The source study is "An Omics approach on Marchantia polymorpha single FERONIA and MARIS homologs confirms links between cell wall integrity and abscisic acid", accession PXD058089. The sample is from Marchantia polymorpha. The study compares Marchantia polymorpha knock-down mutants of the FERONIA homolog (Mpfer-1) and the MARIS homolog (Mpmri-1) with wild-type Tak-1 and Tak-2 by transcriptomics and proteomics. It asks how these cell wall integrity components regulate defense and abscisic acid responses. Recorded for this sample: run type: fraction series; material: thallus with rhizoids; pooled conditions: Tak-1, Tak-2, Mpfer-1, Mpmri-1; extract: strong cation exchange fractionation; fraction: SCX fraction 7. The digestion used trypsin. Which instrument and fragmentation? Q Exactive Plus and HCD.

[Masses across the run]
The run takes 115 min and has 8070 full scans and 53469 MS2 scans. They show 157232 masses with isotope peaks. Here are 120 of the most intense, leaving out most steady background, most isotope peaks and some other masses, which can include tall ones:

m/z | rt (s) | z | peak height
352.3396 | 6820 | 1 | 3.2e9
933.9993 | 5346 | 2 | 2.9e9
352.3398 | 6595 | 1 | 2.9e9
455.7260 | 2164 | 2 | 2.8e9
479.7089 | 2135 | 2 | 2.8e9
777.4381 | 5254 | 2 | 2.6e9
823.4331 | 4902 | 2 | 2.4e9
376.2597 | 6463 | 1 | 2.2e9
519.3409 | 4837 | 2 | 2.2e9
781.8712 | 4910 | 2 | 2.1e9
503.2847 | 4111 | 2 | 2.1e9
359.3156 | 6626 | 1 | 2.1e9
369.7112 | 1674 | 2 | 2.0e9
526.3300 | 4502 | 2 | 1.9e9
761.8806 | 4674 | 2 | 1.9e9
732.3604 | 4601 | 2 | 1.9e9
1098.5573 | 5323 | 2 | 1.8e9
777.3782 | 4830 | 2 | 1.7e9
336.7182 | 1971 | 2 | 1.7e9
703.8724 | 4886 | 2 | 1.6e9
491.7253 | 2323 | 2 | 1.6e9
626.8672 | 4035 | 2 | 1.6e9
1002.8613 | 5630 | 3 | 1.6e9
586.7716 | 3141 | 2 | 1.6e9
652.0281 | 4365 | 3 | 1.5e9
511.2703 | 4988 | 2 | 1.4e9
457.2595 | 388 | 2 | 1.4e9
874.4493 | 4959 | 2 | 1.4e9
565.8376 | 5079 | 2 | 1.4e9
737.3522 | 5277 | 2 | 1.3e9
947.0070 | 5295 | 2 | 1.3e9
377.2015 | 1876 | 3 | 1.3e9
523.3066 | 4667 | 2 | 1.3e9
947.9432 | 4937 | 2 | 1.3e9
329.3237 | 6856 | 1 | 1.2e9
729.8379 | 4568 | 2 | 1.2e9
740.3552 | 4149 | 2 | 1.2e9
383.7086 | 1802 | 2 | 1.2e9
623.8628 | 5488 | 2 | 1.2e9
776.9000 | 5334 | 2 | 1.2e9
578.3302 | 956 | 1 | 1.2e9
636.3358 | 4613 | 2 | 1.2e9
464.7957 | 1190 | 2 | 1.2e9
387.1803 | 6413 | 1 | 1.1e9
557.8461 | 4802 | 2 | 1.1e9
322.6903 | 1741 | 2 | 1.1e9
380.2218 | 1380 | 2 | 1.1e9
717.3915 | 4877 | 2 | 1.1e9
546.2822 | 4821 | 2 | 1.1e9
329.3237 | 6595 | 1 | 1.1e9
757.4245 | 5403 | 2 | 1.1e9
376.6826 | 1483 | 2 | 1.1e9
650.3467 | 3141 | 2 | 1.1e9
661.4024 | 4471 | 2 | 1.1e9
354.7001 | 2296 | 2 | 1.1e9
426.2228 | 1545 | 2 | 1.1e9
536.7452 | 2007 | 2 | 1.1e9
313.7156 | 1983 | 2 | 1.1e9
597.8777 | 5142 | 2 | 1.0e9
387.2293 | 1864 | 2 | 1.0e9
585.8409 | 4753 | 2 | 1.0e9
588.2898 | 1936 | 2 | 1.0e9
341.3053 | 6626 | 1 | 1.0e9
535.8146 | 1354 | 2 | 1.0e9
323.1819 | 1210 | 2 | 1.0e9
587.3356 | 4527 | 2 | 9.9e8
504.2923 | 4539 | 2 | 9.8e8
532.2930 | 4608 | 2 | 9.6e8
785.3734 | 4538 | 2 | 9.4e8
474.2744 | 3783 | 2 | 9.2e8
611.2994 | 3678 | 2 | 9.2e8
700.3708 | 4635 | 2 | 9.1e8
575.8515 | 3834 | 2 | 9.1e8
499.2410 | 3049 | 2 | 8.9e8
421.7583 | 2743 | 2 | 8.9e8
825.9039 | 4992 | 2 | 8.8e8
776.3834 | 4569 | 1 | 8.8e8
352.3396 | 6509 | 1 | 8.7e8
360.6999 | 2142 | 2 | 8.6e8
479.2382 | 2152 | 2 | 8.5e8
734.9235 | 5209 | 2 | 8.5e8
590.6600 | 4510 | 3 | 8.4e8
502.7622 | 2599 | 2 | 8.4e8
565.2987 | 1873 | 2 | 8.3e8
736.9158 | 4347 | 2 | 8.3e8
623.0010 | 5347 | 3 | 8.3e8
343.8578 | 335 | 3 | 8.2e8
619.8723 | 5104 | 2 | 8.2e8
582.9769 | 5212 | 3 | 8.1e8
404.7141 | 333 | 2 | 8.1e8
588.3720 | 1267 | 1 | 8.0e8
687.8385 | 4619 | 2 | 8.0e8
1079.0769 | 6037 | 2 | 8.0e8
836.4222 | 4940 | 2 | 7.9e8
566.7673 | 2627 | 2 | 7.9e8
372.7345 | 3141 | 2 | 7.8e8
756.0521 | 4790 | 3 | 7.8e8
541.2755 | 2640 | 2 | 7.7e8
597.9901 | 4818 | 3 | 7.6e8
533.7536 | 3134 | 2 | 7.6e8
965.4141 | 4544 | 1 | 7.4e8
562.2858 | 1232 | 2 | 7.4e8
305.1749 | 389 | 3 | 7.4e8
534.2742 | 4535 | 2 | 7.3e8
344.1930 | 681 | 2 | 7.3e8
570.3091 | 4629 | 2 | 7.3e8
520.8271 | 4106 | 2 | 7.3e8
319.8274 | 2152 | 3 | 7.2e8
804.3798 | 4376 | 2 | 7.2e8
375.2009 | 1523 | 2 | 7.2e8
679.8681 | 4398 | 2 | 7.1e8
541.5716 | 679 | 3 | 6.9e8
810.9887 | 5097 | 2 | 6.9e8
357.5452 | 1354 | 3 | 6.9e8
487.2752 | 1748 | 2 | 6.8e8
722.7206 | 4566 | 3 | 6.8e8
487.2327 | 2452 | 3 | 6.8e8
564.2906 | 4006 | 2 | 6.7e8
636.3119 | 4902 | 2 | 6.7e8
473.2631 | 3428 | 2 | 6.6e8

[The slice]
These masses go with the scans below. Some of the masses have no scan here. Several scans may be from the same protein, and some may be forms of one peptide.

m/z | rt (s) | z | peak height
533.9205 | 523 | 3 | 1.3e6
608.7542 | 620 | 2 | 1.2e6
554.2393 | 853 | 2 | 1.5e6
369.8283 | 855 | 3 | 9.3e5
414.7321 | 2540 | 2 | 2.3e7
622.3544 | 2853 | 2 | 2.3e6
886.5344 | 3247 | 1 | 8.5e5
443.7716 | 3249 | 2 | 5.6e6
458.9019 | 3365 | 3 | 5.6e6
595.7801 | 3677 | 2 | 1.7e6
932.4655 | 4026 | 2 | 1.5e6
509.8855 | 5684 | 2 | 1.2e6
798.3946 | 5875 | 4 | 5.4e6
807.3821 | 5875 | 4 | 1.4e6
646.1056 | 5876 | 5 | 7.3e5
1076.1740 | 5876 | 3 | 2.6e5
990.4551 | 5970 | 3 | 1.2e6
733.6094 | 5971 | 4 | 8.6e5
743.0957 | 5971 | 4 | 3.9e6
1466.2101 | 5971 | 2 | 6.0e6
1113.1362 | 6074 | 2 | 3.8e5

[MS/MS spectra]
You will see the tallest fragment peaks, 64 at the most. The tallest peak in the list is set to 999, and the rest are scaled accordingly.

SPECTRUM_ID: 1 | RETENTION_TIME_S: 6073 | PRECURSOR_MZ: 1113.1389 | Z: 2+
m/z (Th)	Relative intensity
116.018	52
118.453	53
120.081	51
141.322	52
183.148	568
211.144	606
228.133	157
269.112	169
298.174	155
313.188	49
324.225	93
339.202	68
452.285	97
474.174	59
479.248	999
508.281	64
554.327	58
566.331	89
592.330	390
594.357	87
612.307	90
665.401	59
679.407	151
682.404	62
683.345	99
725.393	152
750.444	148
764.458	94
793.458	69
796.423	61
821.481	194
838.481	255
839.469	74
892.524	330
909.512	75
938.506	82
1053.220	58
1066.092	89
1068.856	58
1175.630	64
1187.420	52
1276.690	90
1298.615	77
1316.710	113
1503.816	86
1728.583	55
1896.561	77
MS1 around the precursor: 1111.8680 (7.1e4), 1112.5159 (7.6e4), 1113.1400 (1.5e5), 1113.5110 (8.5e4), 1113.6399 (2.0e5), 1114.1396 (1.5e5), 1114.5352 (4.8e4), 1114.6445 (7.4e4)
Candidate: no peptide assigned

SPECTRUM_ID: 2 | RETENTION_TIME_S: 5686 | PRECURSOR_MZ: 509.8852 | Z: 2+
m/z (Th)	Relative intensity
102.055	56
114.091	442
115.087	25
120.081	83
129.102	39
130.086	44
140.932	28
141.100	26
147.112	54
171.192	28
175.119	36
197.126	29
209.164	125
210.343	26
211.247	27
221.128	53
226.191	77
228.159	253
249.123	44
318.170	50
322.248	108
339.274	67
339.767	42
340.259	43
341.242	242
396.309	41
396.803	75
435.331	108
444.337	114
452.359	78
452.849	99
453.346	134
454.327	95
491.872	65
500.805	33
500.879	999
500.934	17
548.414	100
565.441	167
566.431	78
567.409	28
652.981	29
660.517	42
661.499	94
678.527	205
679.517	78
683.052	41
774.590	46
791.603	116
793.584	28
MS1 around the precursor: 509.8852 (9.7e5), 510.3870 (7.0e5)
Candidate: not identified

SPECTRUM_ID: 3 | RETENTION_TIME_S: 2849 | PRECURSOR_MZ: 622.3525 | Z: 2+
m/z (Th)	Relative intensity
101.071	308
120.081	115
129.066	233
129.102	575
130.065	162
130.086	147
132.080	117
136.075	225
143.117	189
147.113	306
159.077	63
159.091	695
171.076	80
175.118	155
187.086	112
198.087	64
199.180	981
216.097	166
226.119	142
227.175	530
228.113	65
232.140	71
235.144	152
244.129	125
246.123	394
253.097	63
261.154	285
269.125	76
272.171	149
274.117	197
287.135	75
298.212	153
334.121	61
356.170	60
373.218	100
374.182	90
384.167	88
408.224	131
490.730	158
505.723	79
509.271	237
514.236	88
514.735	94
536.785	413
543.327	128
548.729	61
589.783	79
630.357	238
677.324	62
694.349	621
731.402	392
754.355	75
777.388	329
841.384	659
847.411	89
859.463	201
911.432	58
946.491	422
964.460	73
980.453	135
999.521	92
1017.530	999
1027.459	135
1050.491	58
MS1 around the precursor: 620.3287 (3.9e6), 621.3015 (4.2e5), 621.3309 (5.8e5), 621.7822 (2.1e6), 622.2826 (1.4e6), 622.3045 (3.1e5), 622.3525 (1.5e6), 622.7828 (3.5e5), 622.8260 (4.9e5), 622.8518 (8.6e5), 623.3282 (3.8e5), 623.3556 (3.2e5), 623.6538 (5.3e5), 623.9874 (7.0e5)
Candidate: LIASQTSGLTPR, 99%
Protein: Peroxisomal ATPase PEX6 (Mp_3g11610, A0AAF6AZR8)
Fragment annotation: 101.07 [imm(Q)]; 175.12 [y1]; 199.18 [a2]; 227.18 [b2]; 269.13 [int(ASQ-18)]; 272.17 [y2]; 287.14 [int(ASQ)]; 298.21 [b3]; 373.22 [y3]; 509.27 [y10^2+]; 543.33 [y5]; 630.36 [y6]; 731.40 [y7]; 859.46 [y8]; 946.49 [y9]; 999.52 [y10-18]; 1017.53 [y10]

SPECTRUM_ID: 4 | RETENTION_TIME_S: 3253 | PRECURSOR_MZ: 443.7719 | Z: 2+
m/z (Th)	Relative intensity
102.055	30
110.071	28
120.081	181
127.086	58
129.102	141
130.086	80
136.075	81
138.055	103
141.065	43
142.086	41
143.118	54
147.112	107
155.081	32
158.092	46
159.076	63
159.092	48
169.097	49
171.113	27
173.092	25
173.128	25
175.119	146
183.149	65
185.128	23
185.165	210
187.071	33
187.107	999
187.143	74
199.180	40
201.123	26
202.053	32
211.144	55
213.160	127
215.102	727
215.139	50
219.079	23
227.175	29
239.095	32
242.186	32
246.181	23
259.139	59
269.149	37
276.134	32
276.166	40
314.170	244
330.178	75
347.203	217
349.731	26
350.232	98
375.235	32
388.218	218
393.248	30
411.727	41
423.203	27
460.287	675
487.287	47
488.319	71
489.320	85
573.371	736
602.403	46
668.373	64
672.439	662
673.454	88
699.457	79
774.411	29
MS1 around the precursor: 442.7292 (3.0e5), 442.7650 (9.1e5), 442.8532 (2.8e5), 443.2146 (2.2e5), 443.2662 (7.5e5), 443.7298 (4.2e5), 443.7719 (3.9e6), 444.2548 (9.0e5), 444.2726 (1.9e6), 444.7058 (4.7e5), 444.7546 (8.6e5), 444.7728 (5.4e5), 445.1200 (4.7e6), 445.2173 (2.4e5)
Candidate: DVVIIATR, 99%
Protein: 40S ribosomal protein S7 (AXG93_1175s1600, A0A176VMJ0)
Fragment annotation: 155.08 [int(AT-18)]; 158.09 [y1-17]; 173.09 [int(AT)]; 175.12 [y1]; 185.13 [int(IA)]; 185.17 [int(VI-28)]; 187.11 [a2]; 199.18 [int(II-28)]; 213.16 [int(VI)]; 215.10 [b2]; 227.18 [int(II)]; 259.14 [y2-17]; 276.17 [y2]; 314.17 [b3]; 330.18 [y3-17]; 347.20 [y3]; 460.29 [y4]; 573.37 [y5]; 672.44 [y6]

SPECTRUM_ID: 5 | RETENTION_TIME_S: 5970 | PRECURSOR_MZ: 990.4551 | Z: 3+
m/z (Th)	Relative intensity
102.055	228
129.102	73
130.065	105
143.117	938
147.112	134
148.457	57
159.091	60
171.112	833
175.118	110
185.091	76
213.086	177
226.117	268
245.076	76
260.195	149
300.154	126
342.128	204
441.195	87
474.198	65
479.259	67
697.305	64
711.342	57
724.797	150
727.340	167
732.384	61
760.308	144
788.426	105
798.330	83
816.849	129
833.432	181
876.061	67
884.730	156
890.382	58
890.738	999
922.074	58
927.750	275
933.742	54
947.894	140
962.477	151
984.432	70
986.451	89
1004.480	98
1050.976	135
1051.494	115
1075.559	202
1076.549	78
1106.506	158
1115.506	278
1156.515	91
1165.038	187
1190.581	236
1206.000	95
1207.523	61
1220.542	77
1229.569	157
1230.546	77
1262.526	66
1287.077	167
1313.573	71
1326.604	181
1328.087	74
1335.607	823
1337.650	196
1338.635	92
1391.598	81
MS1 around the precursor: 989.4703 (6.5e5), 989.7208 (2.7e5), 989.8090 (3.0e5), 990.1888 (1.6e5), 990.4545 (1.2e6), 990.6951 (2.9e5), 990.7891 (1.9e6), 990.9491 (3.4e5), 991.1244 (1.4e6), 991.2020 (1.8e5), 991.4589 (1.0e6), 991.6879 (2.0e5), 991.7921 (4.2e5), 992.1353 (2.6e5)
Candidate: GLEPDEVEENVAQALFDLETTNQELK with a calcium ion in place of two protons (+37.947 Da); the site is not settled, 90%
Protein: 40S ribosomal protein S7 (AXG93_1175s1600, A0A176VMJ0)
Fragment annotation: 102.06 [imm(E)]; 129.10 [y1-18]; 143.12 [a2]; 147.11 [y1]; 171.11 [b2]; 185.09 [int(PD-28)]; 213.09 [int(PD)]; 245.08 [int(DE)]; 260.20 [y2]; 300.15 [b3]; 342.13 [int(EPD)]; 441.20 [int(PDEV)]; 732.38 [y6]; 833.43 [y7]; 890.74 [y23^3+]; 962.48 [y8]; 1075.56 [y9]; 1106.51 [y19-18^2+]; 1115.51 [y19^2+]; 1165.04 [y20^2+]; 1190.58 [y10]; 1229.57 [y21^2+]; 1287.08 [y22^2+]; 1326.60 [y23-18^2+]; 1335.61 [y23^2+]; 1337.65 [y11]; 1391.60 [y24-17^2+]

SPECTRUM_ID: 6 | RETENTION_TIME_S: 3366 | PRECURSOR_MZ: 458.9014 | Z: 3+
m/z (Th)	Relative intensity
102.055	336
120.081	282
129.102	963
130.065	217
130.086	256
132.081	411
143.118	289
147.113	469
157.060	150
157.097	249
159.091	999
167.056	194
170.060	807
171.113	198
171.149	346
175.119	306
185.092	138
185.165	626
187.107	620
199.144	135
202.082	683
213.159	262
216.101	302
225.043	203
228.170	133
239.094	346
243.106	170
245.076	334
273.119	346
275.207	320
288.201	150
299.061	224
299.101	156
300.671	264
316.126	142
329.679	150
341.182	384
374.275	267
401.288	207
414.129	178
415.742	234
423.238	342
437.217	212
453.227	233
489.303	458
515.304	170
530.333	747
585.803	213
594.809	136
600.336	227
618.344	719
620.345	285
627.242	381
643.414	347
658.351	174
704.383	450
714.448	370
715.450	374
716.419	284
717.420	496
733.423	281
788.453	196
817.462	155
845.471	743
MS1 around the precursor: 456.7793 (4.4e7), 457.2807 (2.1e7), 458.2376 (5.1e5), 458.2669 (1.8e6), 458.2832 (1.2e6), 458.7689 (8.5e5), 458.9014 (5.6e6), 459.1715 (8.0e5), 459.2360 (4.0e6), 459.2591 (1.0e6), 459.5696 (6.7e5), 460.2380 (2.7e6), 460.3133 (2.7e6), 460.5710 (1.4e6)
Candidate: WEDVGGLEDVKK, 99%
Protein: Peroxisomal ATPase PEX6 (Mp_3g11610, A0AAF6AZR8)
Fragment annotation: 102.06 [imm(E)]; 129.10 [y1-18]; 130.09 [y1-17]; 147.11 [y1]; 159.09 [imm(W)]; 275.21 [y2]; 300.67 [y5-18^2+]; 316.13 [b2]; 374.28 [y3]; 423.24 [y8^2+]; 453.23 [precursor-17^3+]; 489.30 [y4]; 585.80 [y11-18^2+]; 594.81 [y11^2+]; 600.34 [y5-18]; 618.34 [y5]; 788.45 [y7]; 845.47 [y8]

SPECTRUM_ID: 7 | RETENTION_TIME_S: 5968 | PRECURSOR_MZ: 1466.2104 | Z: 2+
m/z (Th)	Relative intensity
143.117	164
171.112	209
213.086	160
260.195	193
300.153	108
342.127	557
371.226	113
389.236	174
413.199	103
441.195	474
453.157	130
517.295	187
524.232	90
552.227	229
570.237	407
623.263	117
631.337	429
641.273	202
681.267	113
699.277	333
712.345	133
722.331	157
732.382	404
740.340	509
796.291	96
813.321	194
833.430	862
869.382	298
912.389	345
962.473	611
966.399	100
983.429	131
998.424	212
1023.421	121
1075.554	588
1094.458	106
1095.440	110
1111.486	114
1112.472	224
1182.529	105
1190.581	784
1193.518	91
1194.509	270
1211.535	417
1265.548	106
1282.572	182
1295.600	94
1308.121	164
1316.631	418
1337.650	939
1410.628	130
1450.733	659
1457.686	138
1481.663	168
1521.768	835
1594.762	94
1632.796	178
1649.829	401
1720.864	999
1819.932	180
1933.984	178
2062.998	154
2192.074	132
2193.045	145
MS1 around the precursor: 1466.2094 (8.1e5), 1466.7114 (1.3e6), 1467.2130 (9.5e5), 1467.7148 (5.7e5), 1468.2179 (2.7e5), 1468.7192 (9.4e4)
Compared with scan 5, the neutral mass is about 37.94 Da lighter. Recurring here: that scan's b3, y2, y6, y7, y8, y9, y10 and y11. Moved by the same mass, divided by the ion's charge: that scan's y23^2+ to 1316.63.
Candidate: GLEPDEVEENVAQALFDLETTNQELK, 99%
Protein: 40S ribosomal protein S7 (AXG93_1175s1600, A0A176VMJ0)
Fragment annotation: 143.12 [a2]; 171.11 [b2]; 213.09 [int(PD)]; 260.20 [y2]; 300.15 [b3]; 342.13 [int(EPD)]; 371.23 [y3-18]; 389.24 [y3]; 441.20 [int(PDEV)]; 517.30 [y4]; 570.24 [int(PDEVE)]; 623.26 [b6-18]; 631.34 [y5]; 641.27 [b6]; 699.28 [int(PDEVEE)]; 712.35 [a7]; 722.33 [b7-18]; 732.38 [y6]; 740.34 [b7]; 833.43 [y7]; 869.38 [b8]; 962.47 [y8]; 998.42 [b9]; 1075.55 [y9]; 1094.46 [b10-18]; 1095.44 [b10-17]; 1112.47 [b10]; 1190.58 [y10]; 1193.52 [b11-18]; 1194.51 [b11-17]; 1211.54 [b11]; 1265.55 [b12-17]; 1282.57 [b12]; 1308.12 [y23-17^2+]; 1316.63 [y23^2+]; 1337.65 [y11]; 1410.63 [b13]; 1450.73 [y12]; 1457.69 [precursor-17^2+]; 1481.66 [b14]; 1521.77 [y13]; 1594.76 [b15]; 1632.80 [y14-17]; 1649.83 [y14]; 1720.86 [y15]; 1819.93 [y16]; 1933.98 [y17]; 2063.00 [y18]; 2192.07 [y19]

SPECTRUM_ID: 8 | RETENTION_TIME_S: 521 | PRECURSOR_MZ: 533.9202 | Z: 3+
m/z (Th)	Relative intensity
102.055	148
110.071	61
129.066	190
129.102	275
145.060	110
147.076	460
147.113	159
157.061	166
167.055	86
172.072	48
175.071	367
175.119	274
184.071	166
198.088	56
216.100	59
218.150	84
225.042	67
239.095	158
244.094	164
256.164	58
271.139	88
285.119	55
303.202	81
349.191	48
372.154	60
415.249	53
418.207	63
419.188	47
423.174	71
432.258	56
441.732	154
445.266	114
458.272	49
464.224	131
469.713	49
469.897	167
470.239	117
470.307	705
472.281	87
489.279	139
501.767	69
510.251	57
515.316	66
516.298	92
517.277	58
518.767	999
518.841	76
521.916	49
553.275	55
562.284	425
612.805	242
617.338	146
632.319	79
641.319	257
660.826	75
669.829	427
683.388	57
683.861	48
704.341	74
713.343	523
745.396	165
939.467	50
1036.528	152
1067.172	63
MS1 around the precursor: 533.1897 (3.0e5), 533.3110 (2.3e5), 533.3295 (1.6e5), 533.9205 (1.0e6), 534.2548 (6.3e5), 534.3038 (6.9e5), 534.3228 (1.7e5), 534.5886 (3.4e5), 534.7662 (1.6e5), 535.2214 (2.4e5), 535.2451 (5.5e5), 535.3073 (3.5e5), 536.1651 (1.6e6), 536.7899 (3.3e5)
Candidate: SSSGGTSPGHQQGAVSR, 99%
Protein: Peroxisomal ATPase PEX6 (Mp_3g11610, A0AAF6AZR8)
Fragment annotation: 110.07 [imm(H)]; 129.07 [int(GA)]; 145.06 [int(SG)]; 147.08 [a2]; 157.06 [b2-18]; 175.07 [b2]; 175.12 [y1]; 198.09 [int(GGT-18)]; 216.10 [int(GGT)]; 244.09 [b3-18]; 432.26 [y4]; 441.73 [y8^2+]; 470.24 [y9^2+]; 489.28 [y5]; 510.25 [y10-17^2+]; 518.77 [y10^2+]; 553.28 [y11-18^2+]; 562.28 [y11^2+]; 612.81 [y12^2+]; 617.34 [y6]; 632.32 [y13-18^2+]; 641.32 [y13^2+]; 660.83 [y14-18^2+]; 669.83 [y14^2+]; 704.34 [y15-18^2+]; 713.34 [y15^2+]; 745.40 [y7]; 939.47 [y9]; 1036.53 [y10]

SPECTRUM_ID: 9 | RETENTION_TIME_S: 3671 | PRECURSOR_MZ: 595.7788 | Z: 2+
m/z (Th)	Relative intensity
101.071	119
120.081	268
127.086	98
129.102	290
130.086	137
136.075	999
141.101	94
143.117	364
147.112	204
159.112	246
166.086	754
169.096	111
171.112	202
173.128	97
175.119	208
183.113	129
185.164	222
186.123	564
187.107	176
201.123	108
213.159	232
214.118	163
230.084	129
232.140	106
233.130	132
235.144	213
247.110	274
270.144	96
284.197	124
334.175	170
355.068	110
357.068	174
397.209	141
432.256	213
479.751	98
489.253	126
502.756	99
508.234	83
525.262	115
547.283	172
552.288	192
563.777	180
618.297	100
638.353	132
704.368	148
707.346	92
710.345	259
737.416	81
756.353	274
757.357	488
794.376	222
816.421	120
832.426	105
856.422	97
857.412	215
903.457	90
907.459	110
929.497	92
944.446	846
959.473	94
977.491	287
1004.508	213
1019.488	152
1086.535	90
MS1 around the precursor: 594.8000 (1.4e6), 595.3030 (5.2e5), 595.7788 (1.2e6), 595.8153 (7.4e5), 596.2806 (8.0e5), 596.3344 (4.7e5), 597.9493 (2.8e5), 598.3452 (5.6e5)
Candidate: VM(+15.99)SFYDSIGR, 99%
Protein: 40S ribosomal protein S7 (AXG93_1175s1600, A0A176VMJ0)
Fragment annotation: 120.08 [imm(F)]; 136.08 [imm(Y)]; 175.12 [y1]; 183.11 [b2-64]; 232.14 [y2]; 247.11 [b2]; 270.14 [b3-64]; 432.26 [y4]; 547.28 [y5]; 563.78 [precursor-64^2+]; 710.35 [y6]; 857.41 [y7]; 944.45 [y8]

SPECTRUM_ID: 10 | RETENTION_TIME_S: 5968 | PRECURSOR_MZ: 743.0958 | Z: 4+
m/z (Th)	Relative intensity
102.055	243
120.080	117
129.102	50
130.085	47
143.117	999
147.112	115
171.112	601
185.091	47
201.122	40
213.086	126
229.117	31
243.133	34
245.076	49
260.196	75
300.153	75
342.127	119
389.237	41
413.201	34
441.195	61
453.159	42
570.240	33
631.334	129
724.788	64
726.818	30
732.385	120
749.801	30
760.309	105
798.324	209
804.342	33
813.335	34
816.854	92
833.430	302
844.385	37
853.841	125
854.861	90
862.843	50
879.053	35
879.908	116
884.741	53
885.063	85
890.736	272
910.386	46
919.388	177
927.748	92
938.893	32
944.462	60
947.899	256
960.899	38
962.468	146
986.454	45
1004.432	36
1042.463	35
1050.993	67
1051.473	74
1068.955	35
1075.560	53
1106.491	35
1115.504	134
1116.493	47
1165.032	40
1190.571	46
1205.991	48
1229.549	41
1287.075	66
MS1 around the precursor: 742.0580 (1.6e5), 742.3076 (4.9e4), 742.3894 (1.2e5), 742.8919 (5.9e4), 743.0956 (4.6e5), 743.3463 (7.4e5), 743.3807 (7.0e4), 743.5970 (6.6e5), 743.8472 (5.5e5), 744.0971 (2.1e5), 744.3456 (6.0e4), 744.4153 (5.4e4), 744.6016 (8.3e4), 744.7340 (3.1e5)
The same neutral mass and time as scan 5, whose y8, y9, y10, y19^2+, y20^2+, y21^2+, y22^2+ and y23^3+ are here too. So it is probably the same peptide, although on its own this scan gives no match.
Candidate: not identified

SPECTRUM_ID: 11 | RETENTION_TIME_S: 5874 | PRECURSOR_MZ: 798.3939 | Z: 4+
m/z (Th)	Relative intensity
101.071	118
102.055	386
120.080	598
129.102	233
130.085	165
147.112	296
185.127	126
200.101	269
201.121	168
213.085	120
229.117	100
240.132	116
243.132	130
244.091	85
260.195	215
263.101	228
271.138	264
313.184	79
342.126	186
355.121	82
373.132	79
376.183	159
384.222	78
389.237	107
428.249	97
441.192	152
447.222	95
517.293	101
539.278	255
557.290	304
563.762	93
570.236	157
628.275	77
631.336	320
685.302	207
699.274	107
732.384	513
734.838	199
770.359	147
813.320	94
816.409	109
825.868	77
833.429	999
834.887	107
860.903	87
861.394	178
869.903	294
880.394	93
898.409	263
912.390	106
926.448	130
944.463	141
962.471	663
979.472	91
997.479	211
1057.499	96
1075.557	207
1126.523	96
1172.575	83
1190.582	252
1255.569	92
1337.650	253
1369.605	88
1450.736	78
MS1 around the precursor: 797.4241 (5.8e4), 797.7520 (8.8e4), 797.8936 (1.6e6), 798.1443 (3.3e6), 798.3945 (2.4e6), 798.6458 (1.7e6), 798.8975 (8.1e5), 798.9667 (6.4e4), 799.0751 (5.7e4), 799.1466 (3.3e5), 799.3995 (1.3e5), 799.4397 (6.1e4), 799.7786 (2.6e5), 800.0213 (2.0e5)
Candidate: EKGLEPDEVEENVAQALFDLETTNQELK at M+2, 99%
Protein: 40S ribosomal protein S7 (AXG93_1175s1600, A0A176VMJ0)
Fragment annotation: 101.07 [imm(Q)]; 102.06 [a1]; 120.08 [imm(F)]; 129.10 [y1-18]; 130.09 [y1-17]; 147.11 [y1]; 185.13 [int(AL)]; 200.10 [int(AQ)]; 201.12 [int(EV-28)]; 213.09 [int(PD)]; 229.12 [int(EV)]; 240.13 [b2-18]; 243.13 [int(LE)]; 244.09 [int(EN)]; 260.20 [y2]; 263.10 [int(FD)]; 271.14 [int(AQA)]; 313.18 [int(QAL)]; 342.13 [int(EPD)]; 355.12 [int(EEN-18)]; 373.13 [int(EEN)]; 376.18 [b7-18^2+]; 384.22 [int(AQAL)]; 389.24 [y3]; 428.25 [b4]; 441.19 [b8-17^2+]; 447.22 [int(ALFD)]; 517.29 [y4]; 539.28 [b5-18]; 557.29 [b5]; 563.76 [b10^2+]; 570.24 [int(PDEVE)]; 631.34 [y5]; 685.30 [b12^2+]; 699.27 [int(PDEVEE)]; 732.38 [y6]; 734.84 [b13^2+]; 770.36 [b14^2+]; 816.41 [y7-17]; 825.87 [b15-17^2+]; 833.43 [y7]; 860.90 [b16-18^2+]; 861.39 [b16-17^2+]; 869.90 [b16^2+]; 880.39 [b8-18]; 898.41 [b8]; 926.45 [b17^2+]; 944.46 [y8-18]; 962.47 [y8]; 979.47 [b9-18]; 997.48 [b9]; 1057.50 [b19^2+]; 1075.56 [y9]; 1126.52 [b10]; 1172.58 [y10-18]; 1190.58 [y10]; 1255.57 [b11]; 1337.65 [y11]; 1369.61 [b12]; 1450.74 [y12]

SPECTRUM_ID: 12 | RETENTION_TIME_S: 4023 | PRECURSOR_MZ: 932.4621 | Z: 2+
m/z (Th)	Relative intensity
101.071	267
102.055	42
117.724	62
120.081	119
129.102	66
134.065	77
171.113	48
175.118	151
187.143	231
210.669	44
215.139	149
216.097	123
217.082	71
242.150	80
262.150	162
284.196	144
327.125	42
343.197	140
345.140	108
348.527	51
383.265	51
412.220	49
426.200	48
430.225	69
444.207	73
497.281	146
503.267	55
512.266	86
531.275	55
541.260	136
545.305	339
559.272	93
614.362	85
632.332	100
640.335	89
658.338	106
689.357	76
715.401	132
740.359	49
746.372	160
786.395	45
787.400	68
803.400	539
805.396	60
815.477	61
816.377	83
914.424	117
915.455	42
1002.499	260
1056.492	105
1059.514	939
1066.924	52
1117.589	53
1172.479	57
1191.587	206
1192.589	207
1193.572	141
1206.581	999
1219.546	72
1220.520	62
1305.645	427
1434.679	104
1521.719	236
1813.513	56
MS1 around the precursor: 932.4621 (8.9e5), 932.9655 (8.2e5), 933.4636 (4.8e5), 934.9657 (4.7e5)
Candidate: TLQSEVFGAQGGGSPSVSR, 99%
Protein: 40S ribosomal protein S7 (AXG93_1175s1600, A0A176VMJ0)
Fragment annotation: 101.07 [imm(Q)]; 102.06 [imm(E)]; 120.08 [imm(F)]; 175.12 [y1]; 187.14 [a2]; 215.14 [b2]; 216.10 [int(QS)]; 217.08 [int(SE)]; 242.15 [int(LQ)]; 262.15 [y2]; 343.20 [b3]; 345.14 [int(QSE)]; 412.22 [b4-18]; 430.23 [b4]; 444.21 [int(QSEV)]; 531.28 [a5]; 541.26 [b5-18]; 545.31 [y5]; 559.27 [b5]; 632.33 [y6]; 640.34 [b6-18]; 658.34 [b6]; 689.36 [y7]; 746.37 [y8]; 787.40 [b7-18]; 803.40 [y9]; 805.40 [b7]; 816.38 [y17-18^2+]; 914.42 [y10-17]; 915.46 [b9-18]; 1002.50 [y11]; 1059.51 [y12]; 1206.58 [y13]; 1305.65 [y14]; 1434.68 [y15]; 1521.72 [y16]

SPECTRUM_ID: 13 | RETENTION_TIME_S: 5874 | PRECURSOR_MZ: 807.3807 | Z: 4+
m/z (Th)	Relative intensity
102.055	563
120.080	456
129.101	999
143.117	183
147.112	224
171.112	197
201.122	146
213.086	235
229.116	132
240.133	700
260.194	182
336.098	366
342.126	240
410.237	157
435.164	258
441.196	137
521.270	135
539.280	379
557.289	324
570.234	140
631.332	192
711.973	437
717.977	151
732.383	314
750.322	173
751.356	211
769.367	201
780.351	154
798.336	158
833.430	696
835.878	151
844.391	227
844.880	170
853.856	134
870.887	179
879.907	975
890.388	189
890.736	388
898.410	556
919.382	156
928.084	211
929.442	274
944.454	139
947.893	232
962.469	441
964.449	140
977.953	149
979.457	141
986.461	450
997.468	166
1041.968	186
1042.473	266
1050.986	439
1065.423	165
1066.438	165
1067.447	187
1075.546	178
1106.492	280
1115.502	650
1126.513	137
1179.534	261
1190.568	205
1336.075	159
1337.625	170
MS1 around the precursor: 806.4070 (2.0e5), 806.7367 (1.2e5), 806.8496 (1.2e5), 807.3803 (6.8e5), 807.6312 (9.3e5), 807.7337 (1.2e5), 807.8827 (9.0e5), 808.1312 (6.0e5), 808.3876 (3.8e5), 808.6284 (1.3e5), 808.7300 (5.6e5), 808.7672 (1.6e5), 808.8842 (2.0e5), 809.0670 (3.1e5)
Compared with scan 7, this peptide measures about 295.09 Da heavier. The peaks in common include scan 7's y2, y5, y6, y7, y8 and y9.
Candidate: EKGLEPDEVEENVAQALFDLETTNQELK + a potassium ion in place of a proton (+37.956 Da) (site open), 90%
Protein: 40S ribosomal protein S7 (AXG93_1175s1600, A0A176VMJ0)
Fragment annotation: 102.06 [a1]; 120.08 [imm(F)]; 129.10 [y1-18]; 143.12 [int(GL-28)]; 147.11 [y1]; 171.11 [int(GL)]; 201.12 [int(EV-28)]; 213.09 [int(PD)]; 229.12 [int(EV)]; 240.13 [b2-18]; 260.19 [y2]; 342.13 [int(EPD)]; 410.24 [b4-18]; 441.20 [b8-17^2+]; 539.28 [b5-18]; 557.29 [b5]; 570.23 [int(PDEVE)]; 631.33 [y5]; 732.38 [y6]; 751.36 [b7-18]; 769.37 [b7]; 780.35 [y13^2+]; 833.43 [y7]; 835.88 [y14-17^2+]; 844.39 [y14^2+]; 879.91 [y15^2+]; 898.41 [b8]; 929.44 [y16^2+]; 944.45 [y8-18]; 962.47 [y8]; 977.95 [y17-17^2+]; 979.46 [b9-18]; 986.46 [y17^2+]; 997.47 [b9]; 1041.97 [y18-18^2+]; 1042.47 [y18-17^2+]; 1050.99 [y18^2+]; 1067.45 [b19-18^2+]; 1075.55 [y9]; 1106.49 [y19-18^2+]; 1115.50 [y19^2+]; 1126.51 [b10]

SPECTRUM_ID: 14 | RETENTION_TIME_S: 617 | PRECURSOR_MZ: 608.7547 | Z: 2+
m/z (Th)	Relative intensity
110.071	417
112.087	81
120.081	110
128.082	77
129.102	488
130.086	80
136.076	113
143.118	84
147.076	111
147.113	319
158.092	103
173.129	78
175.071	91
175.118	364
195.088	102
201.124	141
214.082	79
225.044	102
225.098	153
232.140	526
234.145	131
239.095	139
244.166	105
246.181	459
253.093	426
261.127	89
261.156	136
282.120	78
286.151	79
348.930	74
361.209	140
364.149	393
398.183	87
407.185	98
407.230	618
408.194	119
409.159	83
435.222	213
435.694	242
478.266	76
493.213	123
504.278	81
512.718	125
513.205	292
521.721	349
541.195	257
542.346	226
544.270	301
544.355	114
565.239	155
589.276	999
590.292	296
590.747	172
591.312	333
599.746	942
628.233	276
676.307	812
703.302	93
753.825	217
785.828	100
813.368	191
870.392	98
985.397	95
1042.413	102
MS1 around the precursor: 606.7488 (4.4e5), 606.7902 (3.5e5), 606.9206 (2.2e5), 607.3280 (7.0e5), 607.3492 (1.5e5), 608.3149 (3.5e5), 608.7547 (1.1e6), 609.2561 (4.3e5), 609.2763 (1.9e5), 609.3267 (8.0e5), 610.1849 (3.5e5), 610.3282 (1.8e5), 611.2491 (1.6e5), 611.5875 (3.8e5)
Candidate: SSGDGHSPMEGR, 99%
Protein: 40S ribosomal protein S7 (AXG93_1175s1600, A0A176VMJ0)
Fragment annotation: 110.07 [imm(H)]; 112.09 [imm(R-17)]; 147.08 [a2]; 158.09 [y1-17]; 175.07 [b2]; 175.12 [y1]; 195.09 [int(GH)]; 214.08 [b3-18]; 225.10 [int(HS)]; 232.14 [y2]; 282.12 [int(GHS)]; 398.18 [y7-18^2+]; 407.19 [y7^2+]; 435.69 [y8^2+]; 493.21 [y9^2+]; 512.72 [y10-18^2+]; 513.21 [y10-17^2+]; 521.72 [y10^2+]; 541.20 [b6]; 565.24 [y11^2+]; 589.28 [y5]; 599.75 [precursor-18^2+]; 628.23 [b7]; 676.31 [y6]; 813.37 [y7]; 870.39 [y8]

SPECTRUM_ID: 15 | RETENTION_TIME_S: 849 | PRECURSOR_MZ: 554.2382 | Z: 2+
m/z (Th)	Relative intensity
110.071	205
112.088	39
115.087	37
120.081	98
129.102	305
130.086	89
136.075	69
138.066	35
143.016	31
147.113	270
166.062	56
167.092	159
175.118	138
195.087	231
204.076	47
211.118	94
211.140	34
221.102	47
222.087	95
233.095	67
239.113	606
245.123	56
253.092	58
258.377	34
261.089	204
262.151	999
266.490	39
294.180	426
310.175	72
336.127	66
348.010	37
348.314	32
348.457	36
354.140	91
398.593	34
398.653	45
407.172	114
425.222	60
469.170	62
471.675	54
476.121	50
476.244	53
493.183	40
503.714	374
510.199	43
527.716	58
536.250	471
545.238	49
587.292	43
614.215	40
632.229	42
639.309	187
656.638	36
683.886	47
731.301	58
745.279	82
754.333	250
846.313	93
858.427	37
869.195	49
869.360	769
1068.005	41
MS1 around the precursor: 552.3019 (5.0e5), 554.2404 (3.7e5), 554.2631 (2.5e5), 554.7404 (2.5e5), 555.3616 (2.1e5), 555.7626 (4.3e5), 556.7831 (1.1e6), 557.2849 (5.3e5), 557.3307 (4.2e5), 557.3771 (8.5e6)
Candidate: THDDYVDSR, 99%
Protein: 40S ribosomal protein S7 (AXG93_1175s1600, A0A176VMJ0)
Fragment annotation: 110.07 [imm(H)]; 112.09 [imm(R-17)]; 136.08 [imm(Y)]; 175.12 [y1]; 211.12 [a2]; 221.10 [b2-18]; 239.11 [b2]; 245.12 [y2-17]; 253.09 [int(HD)]; 262.15 [y2]; 336.13 [b3-18]; 354.14 [b3]; 469.17 [b4]; 476.24 [y4]; 503.71 [y8^2+]; 545.24 [precursor-18^2+]; 614.22 [b5-18]; 632.23 [b5]; 639.31 [y5]; 731.30 [b6]; 754.33 [y6]; 869.36 [y7]

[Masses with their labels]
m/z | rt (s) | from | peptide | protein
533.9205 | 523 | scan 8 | SSSGGTSPGHQQGAVSR | Peroxisomal ATPase PEX6 (A0AAF6AZR8)
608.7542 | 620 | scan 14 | SSGDGHSPMEGR | 40S ribosomal protein S7 (A0A176VMJ0)
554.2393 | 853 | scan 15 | THDDYVDSR | 40S ribosomal protein S7 (A0A176VMJ0)
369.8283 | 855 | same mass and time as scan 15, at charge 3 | THDDYVDSR | 40S ribosomal protein S7 (A0A176VMJ0)
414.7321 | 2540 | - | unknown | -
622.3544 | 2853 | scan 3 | LIASQTSGLTPR | Peroxisomal ATPase PEX6 (A0AAF6AZR8)
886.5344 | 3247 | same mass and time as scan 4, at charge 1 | DVVIIATR | 40S ribosomal protein S7 (A0A176VMJ0)
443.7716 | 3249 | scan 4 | DVVIIATR | 40S ribosomal protein S7 (A0A176VMJ0)
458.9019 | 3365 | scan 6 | WEDVGGLEDVKK | Peroxisomal ATPase PEX6 (A0AAF6AZR8)
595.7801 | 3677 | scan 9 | VM(+15.99)SFYDSIGR | 40S ribosomal protein S7 (A0A176VMJ0)
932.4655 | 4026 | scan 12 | TLQSEVFGAQGGGSPSVSR | 40S ribosomal protein S7 (A0A176VMJ0)
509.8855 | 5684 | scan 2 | unknown | -
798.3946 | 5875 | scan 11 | EKGLEPDEVEENVAQALFDLETTNQELK at M+2 | 40S ribosomal protein S7 (A0A176VMJ0)
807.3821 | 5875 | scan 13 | EKGLEPDEVEENVAQALFDLETTNQELK, carrying a potassium ion in place of a proton (+37.956 Da) at an undetermined site | 40S ribosomal protein S7 (A0A176VMJ0)
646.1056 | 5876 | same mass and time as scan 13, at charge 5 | EKGLEPDEVEENVAQALFDLETTNQELK plus a potassium ion in place of a proton (+37.956 Da), site not determined | 40S ribosomal protein S7 (A0A176VMJ0)
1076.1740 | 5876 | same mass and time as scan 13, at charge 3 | EKGLEPDEVEENVAQALFDLETTNQELK plus a potassium ion in place of a proton (+37.956 Da), site not determined | 40S ribosomal protein S7 (A0A176VMJ0)
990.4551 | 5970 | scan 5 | GLEPDEVEENVAQALFDLETTNQELK and a calcium ion in place of two protons (+37.947 Da), position not fixed by the fragments | 40S ribosomal protein S7 (A0A176VMJ0)
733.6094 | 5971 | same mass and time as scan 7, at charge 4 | GLEPDEVEENVAQALFDLETTNQELK | 40S ribosomal protein S7 (A0A176VMJ0)
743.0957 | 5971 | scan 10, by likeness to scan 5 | GLEPDEVEENVAQALFDLETTNQELK, carrying a calcium ion in place of two protons (+37.947 Da) at an undetermined site | 40S ribosomal protein S7 (A0A176VMJ0)
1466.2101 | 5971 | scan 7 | GLEPDEVEENVAQALFDLETTNQELK | 40S ribosomal protein S7 (A0A176VMJ0)
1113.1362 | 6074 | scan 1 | unknown | -

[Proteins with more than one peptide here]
- Scans 3, 6 and 8: 3 peptides of Peroxisomal ATPase PEX6 (Mp_3g11610, A0AAF6AZR8). These scans cover residues 501-517, 637-648 and 746-757 of its 1040 residues.
- Scans 4, 5, 7, 9, 11, 12, 13, 14 and 15: 7 peptides of 40S ribosomal protein S7 (AXG93_1175s1600, A0A176VMJ0). These scans cover residues 72-81, 141-152, 167-185, 369-377, 536-563 and 617-624 of its 720 residues.